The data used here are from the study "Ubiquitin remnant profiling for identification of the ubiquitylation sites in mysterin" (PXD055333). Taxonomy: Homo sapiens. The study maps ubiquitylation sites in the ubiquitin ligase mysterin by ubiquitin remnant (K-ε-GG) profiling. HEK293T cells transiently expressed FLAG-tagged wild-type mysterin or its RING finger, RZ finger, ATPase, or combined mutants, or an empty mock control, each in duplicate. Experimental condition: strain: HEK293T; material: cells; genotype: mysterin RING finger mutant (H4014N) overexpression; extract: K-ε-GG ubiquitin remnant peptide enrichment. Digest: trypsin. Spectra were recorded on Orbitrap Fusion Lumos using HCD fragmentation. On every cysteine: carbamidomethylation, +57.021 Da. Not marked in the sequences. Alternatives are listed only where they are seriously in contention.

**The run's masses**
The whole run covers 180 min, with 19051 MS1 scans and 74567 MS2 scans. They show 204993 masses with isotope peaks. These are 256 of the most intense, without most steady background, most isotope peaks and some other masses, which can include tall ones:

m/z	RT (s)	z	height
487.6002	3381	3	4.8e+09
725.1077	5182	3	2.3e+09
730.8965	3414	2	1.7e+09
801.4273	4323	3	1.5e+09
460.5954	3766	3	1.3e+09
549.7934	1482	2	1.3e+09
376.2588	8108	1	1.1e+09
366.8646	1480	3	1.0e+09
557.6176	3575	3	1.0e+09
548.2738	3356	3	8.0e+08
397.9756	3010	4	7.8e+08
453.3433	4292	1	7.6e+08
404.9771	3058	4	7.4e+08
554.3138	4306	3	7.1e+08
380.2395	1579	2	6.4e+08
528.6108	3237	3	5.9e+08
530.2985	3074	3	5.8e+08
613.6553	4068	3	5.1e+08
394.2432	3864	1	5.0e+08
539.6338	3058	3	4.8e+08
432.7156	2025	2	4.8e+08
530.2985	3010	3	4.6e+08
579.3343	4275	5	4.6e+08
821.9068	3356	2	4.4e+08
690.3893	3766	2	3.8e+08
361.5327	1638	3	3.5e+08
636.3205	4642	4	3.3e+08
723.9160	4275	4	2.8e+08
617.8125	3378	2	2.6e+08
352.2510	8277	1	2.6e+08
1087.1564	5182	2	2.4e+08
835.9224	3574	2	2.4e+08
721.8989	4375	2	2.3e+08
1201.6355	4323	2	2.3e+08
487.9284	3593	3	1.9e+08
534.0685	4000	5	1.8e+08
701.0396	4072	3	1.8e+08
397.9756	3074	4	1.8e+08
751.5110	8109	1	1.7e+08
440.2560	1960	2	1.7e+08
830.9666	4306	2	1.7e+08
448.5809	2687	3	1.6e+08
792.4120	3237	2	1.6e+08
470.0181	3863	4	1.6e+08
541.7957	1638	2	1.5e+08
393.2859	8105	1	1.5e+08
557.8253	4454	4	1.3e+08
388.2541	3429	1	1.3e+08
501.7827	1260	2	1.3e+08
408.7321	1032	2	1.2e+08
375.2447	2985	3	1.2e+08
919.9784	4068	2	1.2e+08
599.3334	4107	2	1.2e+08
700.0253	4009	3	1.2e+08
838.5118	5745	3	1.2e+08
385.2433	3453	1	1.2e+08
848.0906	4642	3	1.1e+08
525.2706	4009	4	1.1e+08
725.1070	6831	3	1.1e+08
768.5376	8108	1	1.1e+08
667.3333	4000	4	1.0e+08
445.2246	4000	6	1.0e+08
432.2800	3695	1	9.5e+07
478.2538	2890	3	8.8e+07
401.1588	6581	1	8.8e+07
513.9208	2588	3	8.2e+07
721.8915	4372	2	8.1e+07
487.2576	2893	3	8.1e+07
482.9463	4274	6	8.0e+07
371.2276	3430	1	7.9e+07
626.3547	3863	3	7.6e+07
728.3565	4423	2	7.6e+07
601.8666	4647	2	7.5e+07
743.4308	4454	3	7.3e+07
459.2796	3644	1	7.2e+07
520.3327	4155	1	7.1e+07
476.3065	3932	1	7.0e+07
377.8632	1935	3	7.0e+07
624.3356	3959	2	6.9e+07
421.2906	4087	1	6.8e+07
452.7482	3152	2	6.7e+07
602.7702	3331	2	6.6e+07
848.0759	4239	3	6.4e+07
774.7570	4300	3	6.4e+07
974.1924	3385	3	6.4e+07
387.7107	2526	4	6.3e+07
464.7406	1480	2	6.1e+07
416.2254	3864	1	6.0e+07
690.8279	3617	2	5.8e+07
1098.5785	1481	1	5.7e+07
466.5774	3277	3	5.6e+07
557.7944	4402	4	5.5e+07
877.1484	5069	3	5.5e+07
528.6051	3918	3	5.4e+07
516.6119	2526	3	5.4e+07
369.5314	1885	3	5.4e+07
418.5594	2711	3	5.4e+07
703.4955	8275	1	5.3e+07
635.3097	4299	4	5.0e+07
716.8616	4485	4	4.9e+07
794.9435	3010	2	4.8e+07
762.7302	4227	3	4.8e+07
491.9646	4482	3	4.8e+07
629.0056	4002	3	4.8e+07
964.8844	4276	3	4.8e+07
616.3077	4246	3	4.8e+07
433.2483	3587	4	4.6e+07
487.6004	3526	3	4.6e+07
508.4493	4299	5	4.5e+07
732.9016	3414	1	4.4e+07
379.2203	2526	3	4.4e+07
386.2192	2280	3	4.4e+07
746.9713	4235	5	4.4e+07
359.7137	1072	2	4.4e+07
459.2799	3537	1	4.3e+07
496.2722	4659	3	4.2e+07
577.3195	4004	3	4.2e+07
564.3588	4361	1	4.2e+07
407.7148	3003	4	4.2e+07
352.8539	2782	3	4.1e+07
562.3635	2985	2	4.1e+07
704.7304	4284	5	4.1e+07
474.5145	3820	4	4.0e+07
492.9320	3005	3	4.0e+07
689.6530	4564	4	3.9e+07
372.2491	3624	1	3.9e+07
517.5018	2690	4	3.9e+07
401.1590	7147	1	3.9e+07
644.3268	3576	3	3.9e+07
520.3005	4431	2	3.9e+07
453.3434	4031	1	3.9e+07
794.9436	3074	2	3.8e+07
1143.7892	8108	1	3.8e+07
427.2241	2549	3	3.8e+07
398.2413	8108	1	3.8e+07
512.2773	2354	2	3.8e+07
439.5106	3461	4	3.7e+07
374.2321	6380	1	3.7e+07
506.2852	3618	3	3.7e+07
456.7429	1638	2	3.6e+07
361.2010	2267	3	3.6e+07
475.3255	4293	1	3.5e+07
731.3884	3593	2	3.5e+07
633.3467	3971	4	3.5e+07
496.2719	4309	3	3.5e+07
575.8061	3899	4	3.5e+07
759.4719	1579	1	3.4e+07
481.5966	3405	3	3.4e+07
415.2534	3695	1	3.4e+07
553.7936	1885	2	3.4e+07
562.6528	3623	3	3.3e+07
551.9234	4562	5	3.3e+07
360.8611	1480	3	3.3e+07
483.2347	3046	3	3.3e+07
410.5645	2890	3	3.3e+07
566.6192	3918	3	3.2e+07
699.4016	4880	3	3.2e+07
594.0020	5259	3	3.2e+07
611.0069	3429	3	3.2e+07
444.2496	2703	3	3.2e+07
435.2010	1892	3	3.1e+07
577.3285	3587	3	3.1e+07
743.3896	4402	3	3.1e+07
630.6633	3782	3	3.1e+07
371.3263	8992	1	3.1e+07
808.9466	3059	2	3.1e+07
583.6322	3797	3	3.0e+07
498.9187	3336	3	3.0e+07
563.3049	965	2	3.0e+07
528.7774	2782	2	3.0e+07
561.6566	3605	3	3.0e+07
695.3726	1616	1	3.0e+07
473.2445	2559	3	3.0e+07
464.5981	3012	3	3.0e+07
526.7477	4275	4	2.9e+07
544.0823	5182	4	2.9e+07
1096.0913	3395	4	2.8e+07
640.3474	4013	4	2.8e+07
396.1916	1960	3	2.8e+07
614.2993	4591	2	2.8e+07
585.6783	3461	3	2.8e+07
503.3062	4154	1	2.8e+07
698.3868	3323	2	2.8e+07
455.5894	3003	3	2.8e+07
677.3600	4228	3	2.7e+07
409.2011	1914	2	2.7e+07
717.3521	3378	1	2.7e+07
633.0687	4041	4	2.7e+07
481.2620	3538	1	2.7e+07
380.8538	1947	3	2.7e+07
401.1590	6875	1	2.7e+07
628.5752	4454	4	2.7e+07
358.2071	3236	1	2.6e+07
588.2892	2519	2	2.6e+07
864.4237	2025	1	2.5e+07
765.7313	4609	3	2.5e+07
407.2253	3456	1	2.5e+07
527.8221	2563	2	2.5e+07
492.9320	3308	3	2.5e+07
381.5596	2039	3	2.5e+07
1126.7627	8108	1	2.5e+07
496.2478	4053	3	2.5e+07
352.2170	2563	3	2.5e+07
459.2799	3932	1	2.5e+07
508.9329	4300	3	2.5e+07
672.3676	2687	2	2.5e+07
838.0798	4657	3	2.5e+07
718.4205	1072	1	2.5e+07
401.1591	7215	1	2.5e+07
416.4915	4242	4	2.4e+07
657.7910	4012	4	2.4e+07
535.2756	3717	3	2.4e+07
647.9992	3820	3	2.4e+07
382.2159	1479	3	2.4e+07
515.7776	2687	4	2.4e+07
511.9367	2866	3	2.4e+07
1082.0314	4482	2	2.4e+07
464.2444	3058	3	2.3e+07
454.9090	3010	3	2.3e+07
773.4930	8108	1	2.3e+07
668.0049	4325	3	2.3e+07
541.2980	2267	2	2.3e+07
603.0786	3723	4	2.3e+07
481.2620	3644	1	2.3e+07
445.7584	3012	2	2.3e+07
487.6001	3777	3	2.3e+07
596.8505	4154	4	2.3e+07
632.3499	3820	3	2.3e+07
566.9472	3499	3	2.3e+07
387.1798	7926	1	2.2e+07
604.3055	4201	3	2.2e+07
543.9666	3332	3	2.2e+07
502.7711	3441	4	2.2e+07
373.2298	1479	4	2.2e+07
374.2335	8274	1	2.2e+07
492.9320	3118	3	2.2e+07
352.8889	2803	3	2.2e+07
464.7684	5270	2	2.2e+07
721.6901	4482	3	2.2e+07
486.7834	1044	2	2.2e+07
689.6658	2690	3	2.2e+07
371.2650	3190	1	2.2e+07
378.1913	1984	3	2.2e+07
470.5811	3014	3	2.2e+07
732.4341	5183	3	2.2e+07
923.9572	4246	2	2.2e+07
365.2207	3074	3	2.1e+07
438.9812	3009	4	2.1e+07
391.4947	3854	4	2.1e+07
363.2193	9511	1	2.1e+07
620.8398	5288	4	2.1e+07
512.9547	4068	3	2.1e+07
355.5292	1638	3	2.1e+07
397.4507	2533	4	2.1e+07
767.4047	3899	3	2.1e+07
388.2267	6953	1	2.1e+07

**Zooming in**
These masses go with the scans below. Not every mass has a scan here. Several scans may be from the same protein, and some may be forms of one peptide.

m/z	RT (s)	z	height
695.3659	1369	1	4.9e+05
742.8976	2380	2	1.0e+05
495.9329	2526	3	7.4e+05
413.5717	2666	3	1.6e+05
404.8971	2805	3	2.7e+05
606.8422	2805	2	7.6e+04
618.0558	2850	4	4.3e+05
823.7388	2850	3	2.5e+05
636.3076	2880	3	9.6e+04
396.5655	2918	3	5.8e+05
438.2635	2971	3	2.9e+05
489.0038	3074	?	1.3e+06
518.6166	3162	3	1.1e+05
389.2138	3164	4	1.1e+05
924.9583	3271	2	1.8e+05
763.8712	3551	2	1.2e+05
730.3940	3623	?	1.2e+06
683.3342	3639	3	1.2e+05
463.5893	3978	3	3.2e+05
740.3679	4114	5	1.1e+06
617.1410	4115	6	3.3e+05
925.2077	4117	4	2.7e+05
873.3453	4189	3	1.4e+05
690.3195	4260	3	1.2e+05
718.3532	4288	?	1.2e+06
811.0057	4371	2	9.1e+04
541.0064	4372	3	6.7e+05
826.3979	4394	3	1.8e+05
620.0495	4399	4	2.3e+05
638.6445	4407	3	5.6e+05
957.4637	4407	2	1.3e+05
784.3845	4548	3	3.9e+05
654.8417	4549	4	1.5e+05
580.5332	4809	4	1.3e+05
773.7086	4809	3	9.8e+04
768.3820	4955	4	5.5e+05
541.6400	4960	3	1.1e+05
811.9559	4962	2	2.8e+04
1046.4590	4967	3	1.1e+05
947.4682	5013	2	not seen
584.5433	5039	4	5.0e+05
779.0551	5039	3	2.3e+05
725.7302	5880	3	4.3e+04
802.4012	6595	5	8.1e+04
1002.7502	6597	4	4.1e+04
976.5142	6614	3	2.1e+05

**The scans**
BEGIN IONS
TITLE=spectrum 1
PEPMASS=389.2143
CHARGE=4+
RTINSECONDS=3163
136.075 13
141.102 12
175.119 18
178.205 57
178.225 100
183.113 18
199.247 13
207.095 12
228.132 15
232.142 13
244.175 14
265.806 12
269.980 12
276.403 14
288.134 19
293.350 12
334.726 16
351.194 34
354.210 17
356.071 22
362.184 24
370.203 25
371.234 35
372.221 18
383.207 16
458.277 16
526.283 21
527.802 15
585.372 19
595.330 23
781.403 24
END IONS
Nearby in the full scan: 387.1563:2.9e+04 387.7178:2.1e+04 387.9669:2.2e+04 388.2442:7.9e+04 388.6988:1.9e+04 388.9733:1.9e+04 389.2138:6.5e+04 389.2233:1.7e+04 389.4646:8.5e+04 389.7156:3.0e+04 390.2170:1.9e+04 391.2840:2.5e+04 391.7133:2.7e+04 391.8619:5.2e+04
Interpretation: VQVFGK(+114.04)WHSVPR
Estimated confidence: 0.98
From: DNA oxidative demethylase ALKBH2 (ALKBH2, Q6NS38)
Peak identities:
175.119,y(1)
228.132,b(2)
354.210,y(3)-NH3
371.234,y(3)
458.277,y(4)
595.330,y(5)
781.403,y(6)

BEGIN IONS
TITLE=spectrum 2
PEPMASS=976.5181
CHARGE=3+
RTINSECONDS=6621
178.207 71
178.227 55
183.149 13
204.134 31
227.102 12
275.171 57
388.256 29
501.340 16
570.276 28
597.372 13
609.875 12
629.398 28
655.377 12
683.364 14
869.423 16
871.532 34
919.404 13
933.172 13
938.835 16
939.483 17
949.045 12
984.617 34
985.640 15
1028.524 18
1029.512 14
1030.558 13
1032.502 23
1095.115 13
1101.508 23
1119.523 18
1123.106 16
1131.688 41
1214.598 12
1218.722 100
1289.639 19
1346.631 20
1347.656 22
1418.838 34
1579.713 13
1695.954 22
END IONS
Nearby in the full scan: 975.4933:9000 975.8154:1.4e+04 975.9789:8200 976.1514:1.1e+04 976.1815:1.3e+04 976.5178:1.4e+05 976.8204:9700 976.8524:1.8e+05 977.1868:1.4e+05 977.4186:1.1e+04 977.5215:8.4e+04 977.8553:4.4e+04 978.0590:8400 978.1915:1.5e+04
Interpretation: LPETELGEYSLGGYSISFLK(+114.04)QLIAGK
Estimated confidence: 0.99
From: Ubiquitin-like protein 7 (UBL7, Q96S82)
Peak identities:
183.149,a(2)
204.134,y(2)
227.102,internal PE
275.171,y(3)
388.256,y(4)
501.340,y(5)
570.276,b(5)
597.372,internal LK(+114.04)QL
609.875,y(10)++
629.398,y(6)
683.364,b(6)
869.423,b(8)
871.532,y(7)
984.617,y(8)
1032.502,b(9)
1101.508,b(10)-H2O
1119.523,b(10)
1123.106,y(20)++
1131.688,y(9)
1214.598,b(11)-H2O
1218.722,y(10)
1289.639,b(12)
1346.631,b(13)
1418.838,y(12)
1695.954,y(15)

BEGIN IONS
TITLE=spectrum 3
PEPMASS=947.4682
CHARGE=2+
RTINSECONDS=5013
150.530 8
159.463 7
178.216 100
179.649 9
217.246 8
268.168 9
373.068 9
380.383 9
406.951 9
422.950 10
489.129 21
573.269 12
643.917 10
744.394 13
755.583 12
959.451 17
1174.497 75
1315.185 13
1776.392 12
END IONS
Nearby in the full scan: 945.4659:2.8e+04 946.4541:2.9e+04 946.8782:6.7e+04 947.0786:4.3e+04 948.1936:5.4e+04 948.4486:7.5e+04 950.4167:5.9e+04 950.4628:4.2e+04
Interpretation: unidentified

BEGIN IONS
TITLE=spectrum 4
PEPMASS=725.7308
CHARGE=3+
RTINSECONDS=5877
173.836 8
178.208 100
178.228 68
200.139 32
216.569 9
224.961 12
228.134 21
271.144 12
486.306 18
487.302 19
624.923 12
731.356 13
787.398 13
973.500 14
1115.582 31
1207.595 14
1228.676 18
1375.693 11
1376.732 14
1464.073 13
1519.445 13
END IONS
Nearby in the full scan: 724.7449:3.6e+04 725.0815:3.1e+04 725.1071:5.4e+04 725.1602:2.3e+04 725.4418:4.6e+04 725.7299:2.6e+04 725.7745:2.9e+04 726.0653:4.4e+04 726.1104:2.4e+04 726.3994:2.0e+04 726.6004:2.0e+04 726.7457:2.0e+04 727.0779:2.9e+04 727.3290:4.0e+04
Interpretation: NIISSTALFLAAK(+114.04)VEEQAR
Estimated confidence: 0.90
From: Cyclin-T2 (CCNT2, O60583)
Peak identities:
200.139,a(2)
228.134,b(2)
731.356,y(6)
973.500,y(7)
1115.582,y(9)
1228.676,y(10)

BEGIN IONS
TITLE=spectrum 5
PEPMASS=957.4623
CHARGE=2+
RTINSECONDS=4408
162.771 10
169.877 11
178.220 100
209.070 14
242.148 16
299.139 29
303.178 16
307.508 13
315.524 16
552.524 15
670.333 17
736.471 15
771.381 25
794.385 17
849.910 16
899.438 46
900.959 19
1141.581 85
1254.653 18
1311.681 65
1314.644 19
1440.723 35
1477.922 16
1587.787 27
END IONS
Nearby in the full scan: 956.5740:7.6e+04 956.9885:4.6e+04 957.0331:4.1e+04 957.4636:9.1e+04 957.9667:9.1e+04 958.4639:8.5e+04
Interpretation: YYFEGIK(+114.04)QTFGYGAR
Estimated confidence: 0.99
From: Activator of 90 kDa heat shock protein ATPase homolog 1 (AHSA1, O95433)
Peak identities:
299.139,a(2)
303.178,y(3)
670.333,y(6)
771.381,y(7)
899.438,y(8)
1141.581,y(9)
1254.653,y(10)
1311.681,y(11)
1440.723,y(12)
1587.787,y(13)

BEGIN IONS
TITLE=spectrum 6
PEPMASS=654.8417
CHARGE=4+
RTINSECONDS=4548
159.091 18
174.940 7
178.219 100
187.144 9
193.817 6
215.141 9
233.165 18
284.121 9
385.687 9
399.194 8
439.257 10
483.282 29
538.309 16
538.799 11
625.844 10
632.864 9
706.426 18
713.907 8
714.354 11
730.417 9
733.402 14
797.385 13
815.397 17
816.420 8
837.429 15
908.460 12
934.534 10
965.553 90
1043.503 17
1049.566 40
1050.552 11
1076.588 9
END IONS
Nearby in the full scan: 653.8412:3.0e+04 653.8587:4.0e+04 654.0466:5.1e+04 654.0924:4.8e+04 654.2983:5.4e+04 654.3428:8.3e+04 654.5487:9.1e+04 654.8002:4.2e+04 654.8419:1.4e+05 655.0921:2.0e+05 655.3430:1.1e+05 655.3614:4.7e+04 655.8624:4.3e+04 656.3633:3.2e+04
Interpretation: LK(+114.04)DDQTLDFYGIQPGSTVHVLR
Estimated confidence: 0.60
From: Ubiquitin-like protein 7 (UBL7, Q96S82), if the peptide is right
Peak identities:
187.144,internal TL-CO
215.141,internal TL
399.194,b(6)-H2O++
483.282,y(9)++
538.309,y(10)-H2O++
538.799,y(10)-NH3++
706.426,y(6)-H2O
713.907,y(13)++
714.354,b(5)
797.385,b(6)-H2O
815.397,b(6)
965.553,y(9)
1043.503,b(8)
1076.588,y(10)-NH3

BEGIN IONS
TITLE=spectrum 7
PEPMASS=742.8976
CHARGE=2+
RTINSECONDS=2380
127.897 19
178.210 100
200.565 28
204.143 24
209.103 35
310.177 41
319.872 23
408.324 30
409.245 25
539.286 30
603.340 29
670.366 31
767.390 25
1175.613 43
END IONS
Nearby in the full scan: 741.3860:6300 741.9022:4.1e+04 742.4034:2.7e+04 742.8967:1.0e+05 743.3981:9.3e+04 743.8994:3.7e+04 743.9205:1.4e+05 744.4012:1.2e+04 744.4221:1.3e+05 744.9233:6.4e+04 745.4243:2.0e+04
Interpretation: HAEK(+114.04)APTNIVYK
Estimated confidence: 0.90
From: Replication protein A 32 kDa subunit (RPA2, P15927)
Peak identities:
209.103,b(2)
310.177,y(2)
409.245,y(3)
1175.613,b(10)

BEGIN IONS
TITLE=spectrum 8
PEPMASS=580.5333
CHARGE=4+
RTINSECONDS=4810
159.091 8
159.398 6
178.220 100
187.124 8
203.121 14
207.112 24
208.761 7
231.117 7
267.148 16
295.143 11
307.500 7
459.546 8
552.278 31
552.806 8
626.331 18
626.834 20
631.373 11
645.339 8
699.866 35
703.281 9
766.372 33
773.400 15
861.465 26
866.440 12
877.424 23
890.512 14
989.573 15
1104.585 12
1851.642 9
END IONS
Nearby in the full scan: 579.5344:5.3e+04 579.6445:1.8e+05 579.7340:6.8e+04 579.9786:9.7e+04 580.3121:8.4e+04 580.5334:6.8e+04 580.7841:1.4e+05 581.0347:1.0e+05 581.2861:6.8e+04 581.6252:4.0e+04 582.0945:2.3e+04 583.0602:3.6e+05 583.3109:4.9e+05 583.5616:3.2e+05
Interpretation: MVDGWNAFFFDKTEELK(+114.04)K
Estimated confidence: 0.98
From: Terminal uridylyltransferase 4 (TUT4, Q5TAX3)
Peak identities:
159.091,imm W
203.121,a(2)
231.117,b(2)
552.806,y(8)++
626.331,y(9)++
626.834,y(9)++ iso1
631.373,y(4)
699.866,y(10)++
703.281,b(6)
773.400,y(11)++
861.465,y(6)
989.573,y(7)
1104.585,y(8)

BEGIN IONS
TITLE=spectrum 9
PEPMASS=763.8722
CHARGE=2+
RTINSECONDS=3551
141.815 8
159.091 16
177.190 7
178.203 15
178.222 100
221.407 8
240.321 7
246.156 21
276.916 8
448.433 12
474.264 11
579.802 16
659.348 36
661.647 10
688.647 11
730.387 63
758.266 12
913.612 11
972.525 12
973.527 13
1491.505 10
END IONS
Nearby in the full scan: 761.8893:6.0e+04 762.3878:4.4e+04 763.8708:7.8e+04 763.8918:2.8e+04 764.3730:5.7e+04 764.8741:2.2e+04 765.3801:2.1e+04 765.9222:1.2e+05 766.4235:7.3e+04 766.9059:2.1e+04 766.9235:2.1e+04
Interpretation: (-17.03)-QAADWK(+114.04)AGQLDAR
Estimated confidence: 0.99
From: Inositol 1,4,5-trisphosphate receptor-interacting protein (ITPRIP, Q8IWB1)
Peak identities:
159.091,imm W
246.156,y(2)
474.264,y(4)
579.802,y(9)++
659.348,y(6)
730.387,y(7)
972.525,y(8)
973.527,y(8) iso1

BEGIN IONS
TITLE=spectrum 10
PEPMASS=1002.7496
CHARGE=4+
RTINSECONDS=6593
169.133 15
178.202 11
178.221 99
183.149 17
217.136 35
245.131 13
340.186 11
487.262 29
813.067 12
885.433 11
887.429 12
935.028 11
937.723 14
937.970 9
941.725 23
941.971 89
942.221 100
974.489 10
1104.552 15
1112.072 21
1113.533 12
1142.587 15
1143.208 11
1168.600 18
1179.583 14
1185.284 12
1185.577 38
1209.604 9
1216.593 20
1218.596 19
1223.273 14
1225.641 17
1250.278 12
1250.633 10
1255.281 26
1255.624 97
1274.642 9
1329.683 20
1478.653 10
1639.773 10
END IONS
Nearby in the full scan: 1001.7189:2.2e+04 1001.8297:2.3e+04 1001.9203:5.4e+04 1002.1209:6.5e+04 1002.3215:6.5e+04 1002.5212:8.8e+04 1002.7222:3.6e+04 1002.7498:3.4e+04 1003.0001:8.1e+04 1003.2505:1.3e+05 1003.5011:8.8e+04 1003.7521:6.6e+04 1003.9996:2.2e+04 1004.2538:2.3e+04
Interpretation: IMPLEDMNEFTTHILEVINAHMVLSK(+114.04)ANSQPSAGR
Estimated confidence: 0.60
From: Replication protein A 32 kDa subunit (RPA2, P15927), if the peptide is right
Peak identities:
217.136,a(2)
245.131,b(2)
340.186,internal PLE
487.262,y(5)
887.429,y(9)
1112.072,y(20)++
1168.600,y(21)++
1216.593,y(11)
1255.281,y(33)+++
1255.624,y(33)+++ iso1
1329.683,y(12)

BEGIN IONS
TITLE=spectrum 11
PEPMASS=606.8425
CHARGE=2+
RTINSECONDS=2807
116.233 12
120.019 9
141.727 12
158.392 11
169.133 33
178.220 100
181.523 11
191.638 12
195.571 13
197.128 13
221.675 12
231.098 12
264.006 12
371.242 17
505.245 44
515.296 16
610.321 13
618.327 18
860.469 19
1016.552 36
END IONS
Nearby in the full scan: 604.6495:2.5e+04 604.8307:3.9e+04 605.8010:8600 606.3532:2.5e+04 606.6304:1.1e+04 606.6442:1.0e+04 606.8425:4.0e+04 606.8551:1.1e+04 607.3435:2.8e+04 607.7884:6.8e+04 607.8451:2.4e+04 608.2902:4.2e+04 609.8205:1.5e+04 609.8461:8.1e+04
Interpretation: PVGVK(+114.04)IPTCK
Estimated confidence: 0.90
From: Activator of 90 kDa heat shock protein ATPase homolog 1 (AHSA1, O95433)
Peak identities:
169.133,a(2)
197.128,b(2)
505.245,y(4)
618.327,y(5)
860.469,y(6)
1016.552,y(8)

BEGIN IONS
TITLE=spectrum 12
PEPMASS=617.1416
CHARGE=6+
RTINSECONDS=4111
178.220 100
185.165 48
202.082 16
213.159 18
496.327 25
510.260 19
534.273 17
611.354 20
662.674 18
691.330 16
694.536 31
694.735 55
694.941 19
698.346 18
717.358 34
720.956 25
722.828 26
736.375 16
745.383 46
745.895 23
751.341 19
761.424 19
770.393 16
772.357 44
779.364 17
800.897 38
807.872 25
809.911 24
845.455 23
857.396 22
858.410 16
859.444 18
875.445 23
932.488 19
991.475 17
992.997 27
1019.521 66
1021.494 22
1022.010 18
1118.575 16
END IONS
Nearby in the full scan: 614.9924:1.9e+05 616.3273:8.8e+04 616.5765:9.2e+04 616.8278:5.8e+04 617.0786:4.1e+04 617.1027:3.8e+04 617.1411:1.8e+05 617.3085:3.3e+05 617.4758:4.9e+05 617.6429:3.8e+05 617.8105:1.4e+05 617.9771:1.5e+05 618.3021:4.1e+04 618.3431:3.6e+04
Interpretation: VLQHYQESDKGEELGPGNVQK(+114.04)EVSSSFDHVIK
Estimated confidence: 0.90
From: Mitochondrial carrier homolog 2 (MTCH2, Q9Y6C9)
Peak identities:
185.165,a(2)
213.159,b(2)
496.327,y(4)
510.260,y(9)++
611.354,y(5)
736.375,y(12)-H2O++
745.383,y(12)++
772.357,b(13)++
800.897,y(13)-NH3++
845.455,y(7)
857.396,b(15)++
932.488,y(8)
991.475,b(18)++
992.997,y(17)++
1019.521,y(9)
1118.575,y(10)

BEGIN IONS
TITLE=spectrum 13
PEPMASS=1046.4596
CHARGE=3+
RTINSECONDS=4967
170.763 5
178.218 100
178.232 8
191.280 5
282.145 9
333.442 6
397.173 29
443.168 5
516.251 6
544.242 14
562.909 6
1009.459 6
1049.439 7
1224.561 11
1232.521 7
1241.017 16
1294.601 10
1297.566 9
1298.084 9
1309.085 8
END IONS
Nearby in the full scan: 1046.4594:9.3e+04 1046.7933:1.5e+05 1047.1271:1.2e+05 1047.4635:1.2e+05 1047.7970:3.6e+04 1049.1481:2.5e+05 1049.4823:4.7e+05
Interpretation: (-17.03)-QAVDFLSNEGHIYSTVDDDHFK(+114.04)STDAE
Estimated confidence: 0.60
From: Replication protein A 32 kDa subunit (RPA2, P15927), if the peptide is right
Peak identities:
282.145,b(3)
397.173,b(4)
544.242,b(5)
1232.521,y(21)-NH3++
1241.017,y(21)++
1294.601,b(12)
1297.566,y(22)++

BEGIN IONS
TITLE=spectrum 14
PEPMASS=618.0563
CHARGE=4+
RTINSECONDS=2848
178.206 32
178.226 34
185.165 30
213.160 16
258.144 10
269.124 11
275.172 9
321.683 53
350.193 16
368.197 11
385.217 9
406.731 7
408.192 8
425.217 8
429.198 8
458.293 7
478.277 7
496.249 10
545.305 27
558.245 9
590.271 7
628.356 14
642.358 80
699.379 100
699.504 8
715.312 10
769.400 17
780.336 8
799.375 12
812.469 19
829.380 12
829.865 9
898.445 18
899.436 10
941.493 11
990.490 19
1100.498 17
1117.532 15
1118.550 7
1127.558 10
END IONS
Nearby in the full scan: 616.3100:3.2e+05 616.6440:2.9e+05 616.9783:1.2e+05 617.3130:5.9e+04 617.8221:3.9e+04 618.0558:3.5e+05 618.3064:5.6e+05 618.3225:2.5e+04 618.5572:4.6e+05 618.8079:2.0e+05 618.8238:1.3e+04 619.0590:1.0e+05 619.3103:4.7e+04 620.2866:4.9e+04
Interpretation: VLQHYQESDK(+114.04)GEELGPGNVQK
Estimated confidence: 0.99
From: Mitochondrial carrier homolog 2 (MTCH2, Q9Y6C9)
Peak identities:
185.165,a(2)
213.160,b(2)
258.144,y(2)-NH3
269.124,internal PGN
275.172,y(2)
321.683,y(6)++
350.193,y(7)++
406.731,y(8)++
429.198,internal GEEL
478.277,b(4)
496.249,internal PGNVQ
545.305,y(5)
642.358,y(6)
699.379,y(7)
769.400,b(6)
812.469,y(8)
829.380,b(13)++
898.445,b(7)
1100.498,b(9)

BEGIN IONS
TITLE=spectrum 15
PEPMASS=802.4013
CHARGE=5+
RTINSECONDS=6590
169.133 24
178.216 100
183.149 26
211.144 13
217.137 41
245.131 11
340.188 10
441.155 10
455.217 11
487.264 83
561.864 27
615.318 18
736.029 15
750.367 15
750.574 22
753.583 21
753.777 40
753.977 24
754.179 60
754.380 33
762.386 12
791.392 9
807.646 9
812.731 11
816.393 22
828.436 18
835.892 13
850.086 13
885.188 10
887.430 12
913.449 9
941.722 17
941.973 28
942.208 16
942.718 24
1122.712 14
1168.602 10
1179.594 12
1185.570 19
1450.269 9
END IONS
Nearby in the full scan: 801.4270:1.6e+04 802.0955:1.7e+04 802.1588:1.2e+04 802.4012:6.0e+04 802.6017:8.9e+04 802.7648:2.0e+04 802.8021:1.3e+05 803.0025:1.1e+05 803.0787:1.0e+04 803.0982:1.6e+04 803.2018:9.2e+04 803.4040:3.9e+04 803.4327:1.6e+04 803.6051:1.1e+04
Interpretation: IMPLEDMNEFTTHILEVINAHMVLSK(+114.04)ANSQPSAGR
Estimated confidence: 0.60
From: Replication protein A 32 kDa subunit (RPA2, P15927), if the peptide is right
Peak identities:
217.137,a(2)
245.131,b(2)
340.188,internal PLE
487.264,y(5)
615.318,y(6)
816.393,y(8)
887.430,y(9)
1168.602,y(21)++

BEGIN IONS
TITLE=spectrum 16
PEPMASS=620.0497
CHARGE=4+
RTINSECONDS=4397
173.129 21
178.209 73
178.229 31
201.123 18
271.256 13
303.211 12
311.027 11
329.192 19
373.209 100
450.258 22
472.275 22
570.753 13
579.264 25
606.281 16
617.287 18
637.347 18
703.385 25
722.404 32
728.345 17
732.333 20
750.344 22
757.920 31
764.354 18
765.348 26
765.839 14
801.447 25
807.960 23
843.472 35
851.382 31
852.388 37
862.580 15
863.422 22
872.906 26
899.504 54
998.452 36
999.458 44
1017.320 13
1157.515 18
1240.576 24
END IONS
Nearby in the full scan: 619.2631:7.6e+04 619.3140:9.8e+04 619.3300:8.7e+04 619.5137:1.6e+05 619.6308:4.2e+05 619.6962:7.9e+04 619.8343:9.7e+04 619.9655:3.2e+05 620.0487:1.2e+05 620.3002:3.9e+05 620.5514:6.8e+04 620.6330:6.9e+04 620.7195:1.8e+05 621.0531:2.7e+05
Interpretation: GGK(+114.04)FHMVDGNVSGEFTDLVPEK
Estimated confidence: 0.60
From: Activator of 90 kDa heat shock protein ATPase homolog 1 (AHSA1, O95433), if the peptide is right
Peak identities:
329.192,a(3)
373.209,y(3)
472.275,y(4)
570.753,b(10)-NH3++
579.264,b(10)++
765.348,b(14)++
801.447,y(7)
1157.515,b(10)

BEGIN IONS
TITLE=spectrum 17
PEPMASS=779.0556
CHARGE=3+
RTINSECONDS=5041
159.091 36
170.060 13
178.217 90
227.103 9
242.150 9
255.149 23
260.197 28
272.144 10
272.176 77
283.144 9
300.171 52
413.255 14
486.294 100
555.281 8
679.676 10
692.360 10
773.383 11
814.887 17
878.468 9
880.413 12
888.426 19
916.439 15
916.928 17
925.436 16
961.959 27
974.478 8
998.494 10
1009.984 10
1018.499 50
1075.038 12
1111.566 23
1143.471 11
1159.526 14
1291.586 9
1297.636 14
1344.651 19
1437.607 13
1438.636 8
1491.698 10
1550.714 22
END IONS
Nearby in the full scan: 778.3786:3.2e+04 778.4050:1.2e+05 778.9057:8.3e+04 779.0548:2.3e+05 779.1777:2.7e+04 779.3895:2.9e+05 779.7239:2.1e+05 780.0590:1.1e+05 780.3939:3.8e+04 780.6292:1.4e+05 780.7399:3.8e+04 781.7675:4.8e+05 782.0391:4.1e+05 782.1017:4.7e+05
Interpretation: WLLFFHFGKNENSNDPELK
Estimated confidence: 0.99
From: DnaJ homolog subfamily C member 10 (DNAJC10, Q8IXB1)
Peak identities:
159.091,imm W
227.103,internal PE
260.197,y(2)
272.176,a(2)
300.171,b(2)
413.255,b(3)
486.294,y(4)
773.383,p-NH3+++
814.887,y(14)++
888.426,y(15)++
916.439,y(8)
916.928,b(15)-NH3++
925.436,b(15)++
961.959,y(16)++
1009.984,y(17)-NH3++
1018.499,y(17)++
1075.038,y(18)++
1159.526,y(10)
1344.651,y(12)
1491.698,y(13)

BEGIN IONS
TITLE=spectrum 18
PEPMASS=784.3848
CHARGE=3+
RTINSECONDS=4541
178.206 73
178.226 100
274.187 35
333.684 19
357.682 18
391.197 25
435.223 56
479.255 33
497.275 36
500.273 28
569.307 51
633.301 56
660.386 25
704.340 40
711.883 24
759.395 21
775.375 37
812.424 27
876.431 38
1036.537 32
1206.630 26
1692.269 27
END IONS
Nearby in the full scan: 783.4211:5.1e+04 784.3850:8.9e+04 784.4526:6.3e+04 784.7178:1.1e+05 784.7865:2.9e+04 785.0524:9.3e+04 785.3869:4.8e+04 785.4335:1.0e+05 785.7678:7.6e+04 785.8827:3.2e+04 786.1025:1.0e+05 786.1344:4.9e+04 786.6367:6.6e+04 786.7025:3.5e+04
Interpretation: APTNIVYK(+114.04)IDDMTAAPM(+15.99)DVR
Estimated confidence: 0.90
From: Replication protein A 32 kDa subunit (RPA2, P15927)
Peak identities:
274.187,y(2)
479.255,b(5)-H2O
497.275,b(5)
569.307,y(5)-CH4SO
633.301,y(5)
704.340,y(6)
759.395,b(7)
775.375,y(7)
812.424,y(8)-CH4SO
876.431,y(8)

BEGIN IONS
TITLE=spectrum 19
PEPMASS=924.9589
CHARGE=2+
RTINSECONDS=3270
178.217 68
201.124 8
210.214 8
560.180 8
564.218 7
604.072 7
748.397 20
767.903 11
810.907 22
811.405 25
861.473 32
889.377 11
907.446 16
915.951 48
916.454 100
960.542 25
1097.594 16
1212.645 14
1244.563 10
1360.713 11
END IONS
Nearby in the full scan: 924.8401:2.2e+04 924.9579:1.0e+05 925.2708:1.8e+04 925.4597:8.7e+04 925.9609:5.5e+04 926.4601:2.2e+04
Interpretation: EVSSSFDHVIK(+114.04)ETTR
Estimated confidence: 0.90
From: Mitochondrial carrier homolog 2 (MTCH2, Q9Y6C9)
Peak identities:
201.124,a(2)
748.397,y(5)
810.907,y(13)++
811.405,y(13)++ iso1
861.473,y(6)
889.377,b(8)
915.951,p-H2O++
916.454,p-NH3++
960.542,y(7)
1097.594,y(8)
1212.645,y(9)

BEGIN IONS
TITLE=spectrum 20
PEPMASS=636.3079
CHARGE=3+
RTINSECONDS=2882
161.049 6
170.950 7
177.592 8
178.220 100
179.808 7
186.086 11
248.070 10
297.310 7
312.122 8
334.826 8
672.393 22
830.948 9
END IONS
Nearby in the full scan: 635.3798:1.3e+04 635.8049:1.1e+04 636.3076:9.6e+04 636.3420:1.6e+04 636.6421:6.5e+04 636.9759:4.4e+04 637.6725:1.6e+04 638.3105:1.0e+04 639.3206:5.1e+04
Interpretation: SCFQQNNNK(+114.04)PEISVK
Estimated confidence: 0.60
From: Utrophin (UTRN, P46939), if the peptide is right
Peak identities:
248.070,b(2)
672.393,y(6)

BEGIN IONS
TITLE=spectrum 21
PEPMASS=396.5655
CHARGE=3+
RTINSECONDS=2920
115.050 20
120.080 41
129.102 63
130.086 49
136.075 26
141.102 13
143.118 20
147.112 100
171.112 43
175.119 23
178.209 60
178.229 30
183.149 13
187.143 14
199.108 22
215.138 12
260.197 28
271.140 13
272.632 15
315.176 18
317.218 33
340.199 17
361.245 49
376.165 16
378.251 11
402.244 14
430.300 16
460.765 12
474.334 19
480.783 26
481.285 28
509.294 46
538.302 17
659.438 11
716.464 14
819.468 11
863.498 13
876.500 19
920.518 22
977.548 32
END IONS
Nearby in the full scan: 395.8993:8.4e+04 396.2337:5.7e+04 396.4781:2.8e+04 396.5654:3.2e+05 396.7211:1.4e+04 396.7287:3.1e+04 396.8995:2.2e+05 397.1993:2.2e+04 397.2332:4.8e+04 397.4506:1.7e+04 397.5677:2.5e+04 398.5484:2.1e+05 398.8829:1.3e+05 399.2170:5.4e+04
Interpretation: IPTCK(+114.04)ITLK
Estimated confidence: 0.99
From: Activator of 90 kDa heat shock protein ATPase homolog 1 (AHSA1, O95433)
Peak identities:
129.102,y(1)-H2O
130.086,y(1)-NH3
147.112,y(1)
183.149,a(2)
260.197,y(2)
361.245,y(3)
474.334,y(4)
716.464,y(5)
876.500,y(6)
977.548,y(7)

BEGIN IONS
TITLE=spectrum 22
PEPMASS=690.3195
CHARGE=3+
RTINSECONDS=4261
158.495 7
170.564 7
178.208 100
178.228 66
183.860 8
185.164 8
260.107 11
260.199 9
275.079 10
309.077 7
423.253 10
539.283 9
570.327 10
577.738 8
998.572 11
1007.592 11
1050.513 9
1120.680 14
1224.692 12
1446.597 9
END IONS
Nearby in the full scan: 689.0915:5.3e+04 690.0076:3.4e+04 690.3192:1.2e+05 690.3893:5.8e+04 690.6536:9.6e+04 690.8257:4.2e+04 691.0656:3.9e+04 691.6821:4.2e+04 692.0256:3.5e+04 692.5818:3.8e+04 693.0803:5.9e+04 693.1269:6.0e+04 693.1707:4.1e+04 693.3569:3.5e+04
Interpretation: NCNDFQYESK(+114.04)VFYLK
Estimated confidence: 0.90
From: 14-3-3 protein eta (YWHAH, Q04917)
Peak identities:
260.199,y(2)
275.079,b(2)
423.253,y(3)
570.327,y(4)
998.572,y(7)

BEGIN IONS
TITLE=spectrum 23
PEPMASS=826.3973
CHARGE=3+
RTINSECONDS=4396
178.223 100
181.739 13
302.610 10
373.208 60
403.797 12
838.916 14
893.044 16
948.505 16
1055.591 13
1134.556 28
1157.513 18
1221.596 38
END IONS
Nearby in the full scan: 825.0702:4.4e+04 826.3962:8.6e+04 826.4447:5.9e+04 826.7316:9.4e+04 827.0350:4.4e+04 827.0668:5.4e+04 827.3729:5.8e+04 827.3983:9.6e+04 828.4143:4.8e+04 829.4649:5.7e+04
Interpretation: GGK(+114.04)FHMVDGNVSGEFTDLVPEK
Estimated confidence: 0.60
From: Activator of 90 kDa heat shock protein ATPase homolog 1 (AHSA1, O95433), if the peptide is right
Peak identities:
373.208,y(3)
948.505,y(8)
1134.556,y(10)
1157.513,b(10)
1221.596,y(11)

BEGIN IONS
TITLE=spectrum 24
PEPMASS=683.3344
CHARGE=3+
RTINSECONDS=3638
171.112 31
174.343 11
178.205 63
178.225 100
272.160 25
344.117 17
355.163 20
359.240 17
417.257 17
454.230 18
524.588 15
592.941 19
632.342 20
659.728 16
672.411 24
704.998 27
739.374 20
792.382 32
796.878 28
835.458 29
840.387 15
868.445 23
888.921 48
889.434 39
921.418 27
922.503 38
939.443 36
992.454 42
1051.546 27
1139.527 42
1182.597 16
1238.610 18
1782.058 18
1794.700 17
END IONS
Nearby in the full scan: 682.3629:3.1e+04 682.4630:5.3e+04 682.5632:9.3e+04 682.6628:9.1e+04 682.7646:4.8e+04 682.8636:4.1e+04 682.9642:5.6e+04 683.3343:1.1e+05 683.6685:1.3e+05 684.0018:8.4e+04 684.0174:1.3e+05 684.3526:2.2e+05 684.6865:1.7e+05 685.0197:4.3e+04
Interpretation: AVTPSPEQVFAECSQK(+114.04)R
Estimated confidence: 0.99
From: Zinc finger ZZ-type and EF-hand domain-containing protein 1 (ZZEF1, O43149)
Peak identities:
171.112,b(2)
272.160,b(3)
355.163,internal PEQ
417.257,y(2)
454.230,internal PEQV
632.342,y(4)
792.382,y(5)
796.878,y(12)++
840.387,y(13)++
888.921,y(14)++
921.418,y(6)
939.443,y(15)++
992.454,y(7)
1139.527,y(8)

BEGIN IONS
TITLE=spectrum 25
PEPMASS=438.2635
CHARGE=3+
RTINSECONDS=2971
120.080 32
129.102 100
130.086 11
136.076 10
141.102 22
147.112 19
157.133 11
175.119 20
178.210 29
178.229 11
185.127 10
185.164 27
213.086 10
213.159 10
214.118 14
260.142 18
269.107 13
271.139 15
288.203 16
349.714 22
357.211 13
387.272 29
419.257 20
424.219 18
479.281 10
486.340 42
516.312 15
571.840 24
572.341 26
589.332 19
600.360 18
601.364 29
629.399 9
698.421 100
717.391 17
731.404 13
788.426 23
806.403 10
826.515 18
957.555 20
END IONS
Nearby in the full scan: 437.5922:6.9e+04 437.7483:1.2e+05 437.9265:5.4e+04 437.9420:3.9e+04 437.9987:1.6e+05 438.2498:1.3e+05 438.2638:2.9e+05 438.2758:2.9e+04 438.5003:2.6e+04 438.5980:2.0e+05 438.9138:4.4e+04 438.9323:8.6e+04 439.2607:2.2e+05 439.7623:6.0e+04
Interpretation: LK(+114.04)MKPDVVLR
Estimated confidence: 0.99
From: Zinc finger ZZ-type and EF-hand domain-containing protein 1 (ZZEF1, O43149)
Peak identities:
175.119,y(1)
288.203,y(2)
349.714,y(6)++
387.272,y(3)
479.281,y(8)++
486.340,y(4)
601.364,y(5)
698.421,y(6)
826.515,y(7)
957.555,y(8)

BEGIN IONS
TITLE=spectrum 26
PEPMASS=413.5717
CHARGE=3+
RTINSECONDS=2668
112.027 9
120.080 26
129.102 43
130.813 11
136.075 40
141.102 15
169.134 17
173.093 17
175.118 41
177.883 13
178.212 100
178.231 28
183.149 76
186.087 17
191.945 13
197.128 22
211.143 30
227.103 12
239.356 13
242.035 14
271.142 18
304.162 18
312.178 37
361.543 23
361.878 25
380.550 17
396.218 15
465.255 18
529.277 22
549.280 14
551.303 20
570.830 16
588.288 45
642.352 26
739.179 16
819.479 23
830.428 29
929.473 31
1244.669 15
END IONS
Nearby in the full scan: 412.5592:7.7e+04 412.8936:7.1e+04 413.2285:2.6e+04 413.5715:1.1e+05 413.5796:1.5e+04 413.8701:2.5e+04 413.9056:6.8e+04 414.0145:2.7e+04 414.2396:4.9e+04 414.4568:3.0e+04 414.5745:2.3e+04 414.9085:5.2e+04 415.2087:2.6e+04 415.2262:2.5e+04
Interpretation: VPIVK(+114.04)FEHR
Estimated confidence: 0.99
From: Terminal uridylyltransferase 4 (TUT4, Q5TAX3)
Peak identities:
120.080,imm F
169.134,a(2)
175.118,y(1)
197.128,b(2)
312.178,y(2)
380.550,y(8)+++
465.255,y(6)++
588.288,y(4)
830.428,y(5)

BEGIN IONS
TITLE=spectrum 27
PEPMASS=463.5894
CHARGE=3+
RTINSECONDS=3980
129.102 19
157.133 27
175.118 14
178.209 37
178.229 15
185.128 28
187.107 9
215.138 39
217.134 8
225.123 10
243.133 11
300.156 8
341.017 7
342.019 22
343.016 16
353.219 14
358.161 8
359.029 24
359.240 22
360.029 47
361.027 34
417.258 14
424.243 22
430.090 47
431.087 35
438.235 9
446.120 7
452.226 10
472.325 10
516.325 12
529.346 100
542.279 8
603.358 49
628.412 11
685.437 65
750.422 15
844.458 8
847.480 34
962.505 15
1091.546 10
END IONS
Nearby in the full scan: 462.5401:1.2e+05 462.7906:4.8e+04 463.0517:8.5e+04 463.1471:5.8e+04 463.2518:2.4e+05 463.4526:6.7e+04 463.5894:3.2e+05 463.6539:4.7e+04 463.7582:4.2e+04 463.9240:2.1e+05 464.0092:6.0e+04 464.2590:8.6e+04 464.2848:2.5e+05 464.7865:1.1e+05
Interpretation: IAIEDPFSVK(+114.04)R
Estimated confidence: 0.99
From: Terminal uridylyltransferase 4 (TUT4, Q5TAX3)
Peak identities:
157.133,a(2)
175.118,y(1)
185.128,b(2)
358.161,internal IED
417.258,y(2)
424.243,y(6)++
516.325,y(3)
542.279,b(5)
603.358,y(4)
750.422,y(5)
847.480,y(6)
962.505,y(7)
1091.546,y(8)

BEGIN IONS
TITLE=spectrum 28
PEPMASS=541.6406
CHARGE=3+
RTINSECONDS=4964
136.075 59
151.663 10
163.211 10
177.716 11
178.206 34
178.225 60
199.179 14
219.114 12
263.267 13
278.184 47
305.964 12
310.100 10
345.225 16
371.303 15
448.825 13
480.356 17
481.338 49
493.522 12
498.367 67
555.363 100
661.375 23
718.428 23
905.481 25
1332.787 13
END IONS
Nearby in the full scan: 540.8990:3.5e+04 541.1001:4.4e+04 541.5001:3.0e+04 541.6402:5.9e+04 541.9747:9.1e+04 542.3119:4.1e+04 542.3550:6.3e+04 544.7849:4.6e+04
Interpretation: K(+114.04)LFGTPFYPLIGR
Estimated confidence: 0.90
From: Terminal uridylyltransferase 4 (TUT4, Q5TAX3)
Peak identities:
136.075,imm Y
278.184,y(5)++
345.225,y(3)
555.363,y(5)
661.375,b(5)
718.428,y(6)
905.481,b(7)

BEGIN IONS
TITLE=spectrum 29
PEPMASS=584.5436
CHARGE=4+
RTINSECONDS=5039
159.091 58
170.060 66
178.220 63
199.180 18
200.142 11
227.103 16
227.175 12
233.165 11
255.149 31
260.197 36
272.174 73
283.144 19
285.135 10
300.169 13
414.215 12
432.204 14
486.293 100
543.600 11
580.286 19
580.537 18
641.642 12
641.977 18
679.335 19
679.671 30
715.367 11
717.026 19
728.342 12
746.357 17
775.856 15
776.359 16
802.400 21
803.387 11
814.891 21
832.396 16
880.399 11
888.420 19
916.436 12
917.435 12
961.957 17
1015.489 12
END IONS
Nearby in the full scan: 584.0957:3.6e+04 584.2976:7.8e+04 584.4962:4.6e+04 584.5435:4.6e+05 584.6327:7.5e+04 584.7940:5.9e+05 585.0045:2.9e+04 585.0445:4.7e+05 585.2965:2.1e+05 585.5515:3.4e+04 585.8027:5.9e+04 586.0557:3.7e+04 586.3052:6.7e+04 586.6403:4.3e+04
The same neutral mass as scan 17, at another charge and at about the same time. Recurring here: that scan's b(2), y(2), y(4), y(8), y(14)++, y(15)++ and y(16)++.
Interpretation: WLLFFHFGKNENSNDPELK
Estimated confidence: 0.99
From: DnaJ homolog subfamily C member 10 (DNAJC10, Q8IXB1)
Peak identities:
159.091,imm W
199.180,internal LL-CO
227.103,internal PE
227.175,internal LL
260.197,y(2)
272.174,a(2)
285.135,internal FH
300.169,b(2)
432.204,internal FFH
486.293,y(4)
543.600,y(14)+++
580.286,p-NH3++++
580.537,p-NH3++++ iso1
641.642,y(16)+++
641.977,y(16)+++ iso1
679.335,y(17)+++
679.671,y(17)+++ iso1
715.367,y(6)
717.026,y(18)+++
746.357,y(13)++
802.400,y(7)
814.891,y(14)++
888.420,y(15)++
916.436,y(8)
917.435,y(8) iso1
961.957,y(16)++

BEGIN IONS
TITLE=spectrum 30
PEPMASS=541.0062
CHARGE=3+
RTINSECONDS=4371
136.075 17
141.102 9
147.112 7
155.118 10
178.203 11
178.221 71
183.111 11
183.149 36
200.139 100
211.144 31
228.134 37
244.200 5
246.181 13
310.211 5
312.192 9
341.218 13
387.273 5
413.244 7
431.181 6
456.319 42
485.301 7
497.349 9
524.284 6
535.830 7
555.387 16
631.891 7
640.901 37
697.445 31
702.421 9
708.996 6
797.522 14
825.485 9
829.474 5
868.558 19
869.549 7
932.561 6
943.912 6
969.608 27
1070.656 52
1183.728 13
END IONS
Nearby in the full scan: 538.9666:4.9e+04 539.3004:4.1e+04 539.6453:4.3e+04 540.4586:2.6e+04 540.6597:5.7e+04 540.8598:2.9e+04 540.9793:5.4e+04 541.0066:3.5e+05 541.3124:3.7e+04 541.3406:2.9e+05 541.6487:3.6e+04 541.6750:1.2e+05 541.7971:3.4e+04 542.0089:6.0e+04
Interpretation: NILPITTAK(+114.04)VPIVK
Estimated confidence: 0.99
From: Terminal uridylyltransferase 4 (TUT4, Q5TAX3) (or a close relative)
Peak identities:
147.112,y(1)
183.149,internal LP-CO
200.139,a(2)
211.144,internal LP
228.134,b(2)
246.181,y(2)
310.211,internal VPI
312.192,internal PIT
341.218,b(3)
456.319,y(4)
485.301,y(8)++
535.830,y(9)++
555.387,y(5)
631.891,y(11)-H2O++
640.901,y(11)++
697.445,y(12)++
797.522,y(6)
868.558,y(7)
969.608,y(8)
1070.656,y(9)
1183.728,y(10)

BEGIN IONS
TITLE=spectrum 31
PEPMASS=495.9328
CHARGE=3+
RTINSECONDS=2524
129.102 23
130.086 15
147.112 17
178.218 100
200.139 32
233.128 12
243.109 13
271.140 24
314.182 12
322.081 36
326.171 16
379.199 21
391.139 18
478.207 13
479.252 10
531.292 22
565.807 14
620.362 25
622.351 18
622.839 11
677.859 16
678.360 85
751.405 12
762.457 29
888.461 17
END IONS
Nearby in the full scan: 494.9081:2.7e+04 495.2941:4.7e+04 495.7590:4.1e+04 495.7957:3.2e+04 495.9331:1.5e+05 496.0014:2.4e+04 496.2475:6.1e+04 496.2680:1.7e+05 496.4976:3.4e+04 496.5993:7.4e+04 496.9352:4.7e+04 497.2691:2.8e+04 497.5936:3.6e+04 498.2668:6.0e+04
Interpretation: NQLK(+114.04)HMSVSSIK
Estimated confidence: 0.99
From: Replication protein A 32 kDa subunit (RPA2, P15927)
Peak identities:
129.102,y(1)-H2O
130.086,y(1)-NH3
147.112,y(1)
243.109,b(2)
565.807,y(9)++
620.362,y(6)
622.351,y(10)++
677.859,y(11)-NH3++
751.405,y(7)
888.461,y(8)

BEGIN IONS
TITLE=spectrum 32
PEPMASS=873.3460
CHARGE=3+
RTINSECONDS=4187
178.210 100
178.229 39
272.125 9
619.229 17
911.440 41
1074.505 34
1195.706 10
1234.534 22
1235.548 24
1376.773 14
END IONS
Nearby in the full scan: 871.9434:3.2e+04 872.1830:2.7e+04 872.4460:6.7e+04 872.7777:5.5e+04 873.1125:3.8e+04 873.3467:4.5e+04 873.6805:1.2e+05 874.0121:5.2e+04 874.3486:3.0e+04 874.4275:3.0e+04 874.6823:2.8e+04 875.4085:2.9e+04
Interpretation: MNCNVCDDFDLCYGCYAAK(+114.04)K
Estimated confidence: 0.55
From: Zinc finger ZZ-type and EF-hand domain-containing protein 1 (ZZEF1, O43149), if the peptide is right
Peak identities:
619.229,b(5)
911.440,y(7)
1074.505,y(8)
1234.534,y(9)
1235.548,y(9) iso1

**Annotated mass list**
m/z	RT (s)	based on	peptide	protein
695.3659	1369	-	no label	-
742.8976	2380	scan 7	HAEK(+114.04)APTNIVYK	RPA2
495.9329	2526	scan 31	NQLK(+114.04)HMSVSSIK	RPA2
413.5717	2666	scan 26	VPIVK(+114.04)FEHR	TUT4
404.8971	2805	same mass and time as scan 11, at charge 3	PVGVK(+114.04)IPTCK	AHSA1
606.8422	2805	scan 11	PVGVK(+114.04)IPTCK	AHSA1
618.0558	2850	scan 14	VLQHYQESDK(+114.04)GEELGPGNVQK	MTCH2
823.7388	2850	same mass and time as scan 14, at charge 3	VLQHYQESDK(+114.04)GEELGPGNVQK	MTCH2
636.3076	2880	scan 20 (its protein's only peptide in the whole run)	SCFQQNNNK(+114.04)PEISVK (uncertain)	UTRN, if the peptide is right (rests on one peptide)
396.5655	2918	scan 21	IPTCK(+114.04)ITLK	AHSA1
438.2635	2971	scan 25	LK(+114.04)MKPDVVLR	ZZEF1
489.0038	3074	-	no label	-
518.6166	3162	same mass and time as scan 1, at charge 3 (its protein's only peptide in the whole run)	VQVFGK(+114.04)WHSVPR	ALKBH2 (rests on one peptide)
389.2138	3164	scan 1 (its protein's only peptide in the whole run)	VQVFGK(+114.04)WHSVPR	ALKBH2 (rests on one peptide)
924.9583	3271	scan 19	EVSSSFDHVIK(+114.04)ETTR	MTCH2
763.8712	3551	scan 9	(-17.03)-QAADWK(+114.04)AGQLDAR	ITPRIP
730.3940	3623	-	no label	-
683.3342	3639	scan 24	AVTPSPEQVFAECSQK(+114.04)R	ZZEF1
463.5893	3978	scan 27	IAIEDPFSVK(+114.04)R	TUT4
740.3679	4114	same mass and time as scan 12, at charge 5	VLQHYQESDKGEELGPGNVQK(+114.04)EVSSSFDHVIK	MTCH2
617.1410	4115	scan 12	VLQHYQESDKGEELGPGNVQK(+114.04)EVSSSFDHVIK	MTCH2
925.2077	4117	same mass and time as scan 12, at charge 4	VLQHYQESDKGEELGPGNVQK(+114.04)EVSSSFDHVIK	MTCH2
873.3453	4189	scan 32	MNCNVCDDFDLCYGCYAAK(+114.04)K (uncertain)	ZZEF1, if the peptide is right
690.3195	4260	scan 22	NCNDFQYESK(+114.04)VFYLK	YWHAH
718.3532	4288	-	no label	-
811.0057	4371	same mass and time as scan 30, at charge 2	NILPITTAK(+114.04)VPIVK	TUT4 (or a close relative)
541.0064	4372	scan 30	NILPITTAK(+114.04)VPIVK	TUT4 (or a close relative)
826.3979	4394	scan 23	GGK(+114.04)FHMVDGNVSGEFTDLVPEK (uncertain)	AHSA1, if the peptide is right
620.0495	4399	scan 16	GGK(+114.04)FHMVDGNVSGEFTDLVPEK (uncertain)	AHSA1, if the peptide is right
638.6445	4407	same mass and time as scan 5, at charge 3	YYFEGIK(+114.04)QTFGYGAR	AHSA1
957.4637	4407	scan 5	YYFEGIK(+114.04)QTFGYGAR	AHSA1
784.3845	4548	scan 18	APTNIVYK(+114.04)IDDMTAAPM(+15.99)DVR	RPA2
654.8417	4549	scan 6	LK(+114.04)DDQTLDFYGIQPGSTVHVLR (uncertain)	UBL7, if the peptide is right
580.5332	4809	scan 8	MVDGWNAFFFDKTEELK(+114.04)K	TUT4
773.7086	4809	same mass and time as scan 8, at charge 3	MVDGWNAFFFDKTEELK(+114.04)K	TUT4
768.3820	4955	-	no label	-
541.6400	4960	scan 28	K(+114.04)LFGTPFYPLIGR	TUT4
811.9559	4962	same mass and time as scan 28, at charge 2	K(+114.04)LFGTPFYPLIGR	TUT4
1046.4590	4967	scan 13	(-17.03)-QAVDFLSNEGHIYSTVDDDHFK(+114.04)STDAE (uncertain)	RPA2, if the peptide is right
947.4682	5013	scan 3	no label	-
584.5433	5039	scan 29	WLLFFHFGKNENSNDPELK	DNAJC10
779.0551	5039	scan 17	WLLFFHFGKNENSNDPELK	DNAJC10
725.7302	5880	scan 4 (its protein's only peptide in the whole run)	NIISSTALFLAAK(+114.04)VEEQAR	CCNT2 (rests on one peptide)
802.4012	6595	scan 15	IMPLEDMNEFTTHILEVINAHMVLSK(+114.04)ANSQPSAGR (uncertain)	RPA2, if the peptide is right
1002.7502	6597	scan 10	IMPLEDMNEFTTHILEVINAHMVLSK(+114.04)ANSQPSAGR (uncertain)	RPA2, if the peptide is right
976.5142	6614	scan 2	LPETELGEYSLGGYSISFLK(+114.04)QLIAGK	UBL7

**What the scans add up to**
- Scans 5, 11 and 21: 3 peptides of Activator of 90 kDa heat shock protein ATPase homolog 1 (AHSA1, O95433). These scans cover residues 199-212 and 322-336 of its 338 residues. Scans 16 and 23 may belong here too.
- Scans 7, 18 and 31: 3 peptides of Replication protein A 32 kDa subunit (RPA2, P15927). These scans cover residues 82-105 and 232-243 of its 270 residues. Scans 10, 13 and 15 may belong here too.
- Scans 8, 26, 27, 28 and 30: 5 peptides of Terminal uridylyltransferase 4 (TUT4, Q5TAX3). These scans cover residues 671-681, 1046-1063, 1156-1173 and 1260-1272 of its 1644 residues. 1 of the peptides could also come from a close relative.
- Scans 12, 14 and 19: 3 peptides of Mitochondrial carrier homolog 2 (MTCH2, Q9Y6C9). These scans cover residues 91-126 of its 303 residues.
- Scans 24 and 25: 2 peptides of Zinc finger ZZ-type and EF-hand domain-containing protein 1 (ZZEF1, O43149). These scans cover residues 290-299 and 2072-2088 of its 2961 residues. Scan 32 may belong here too.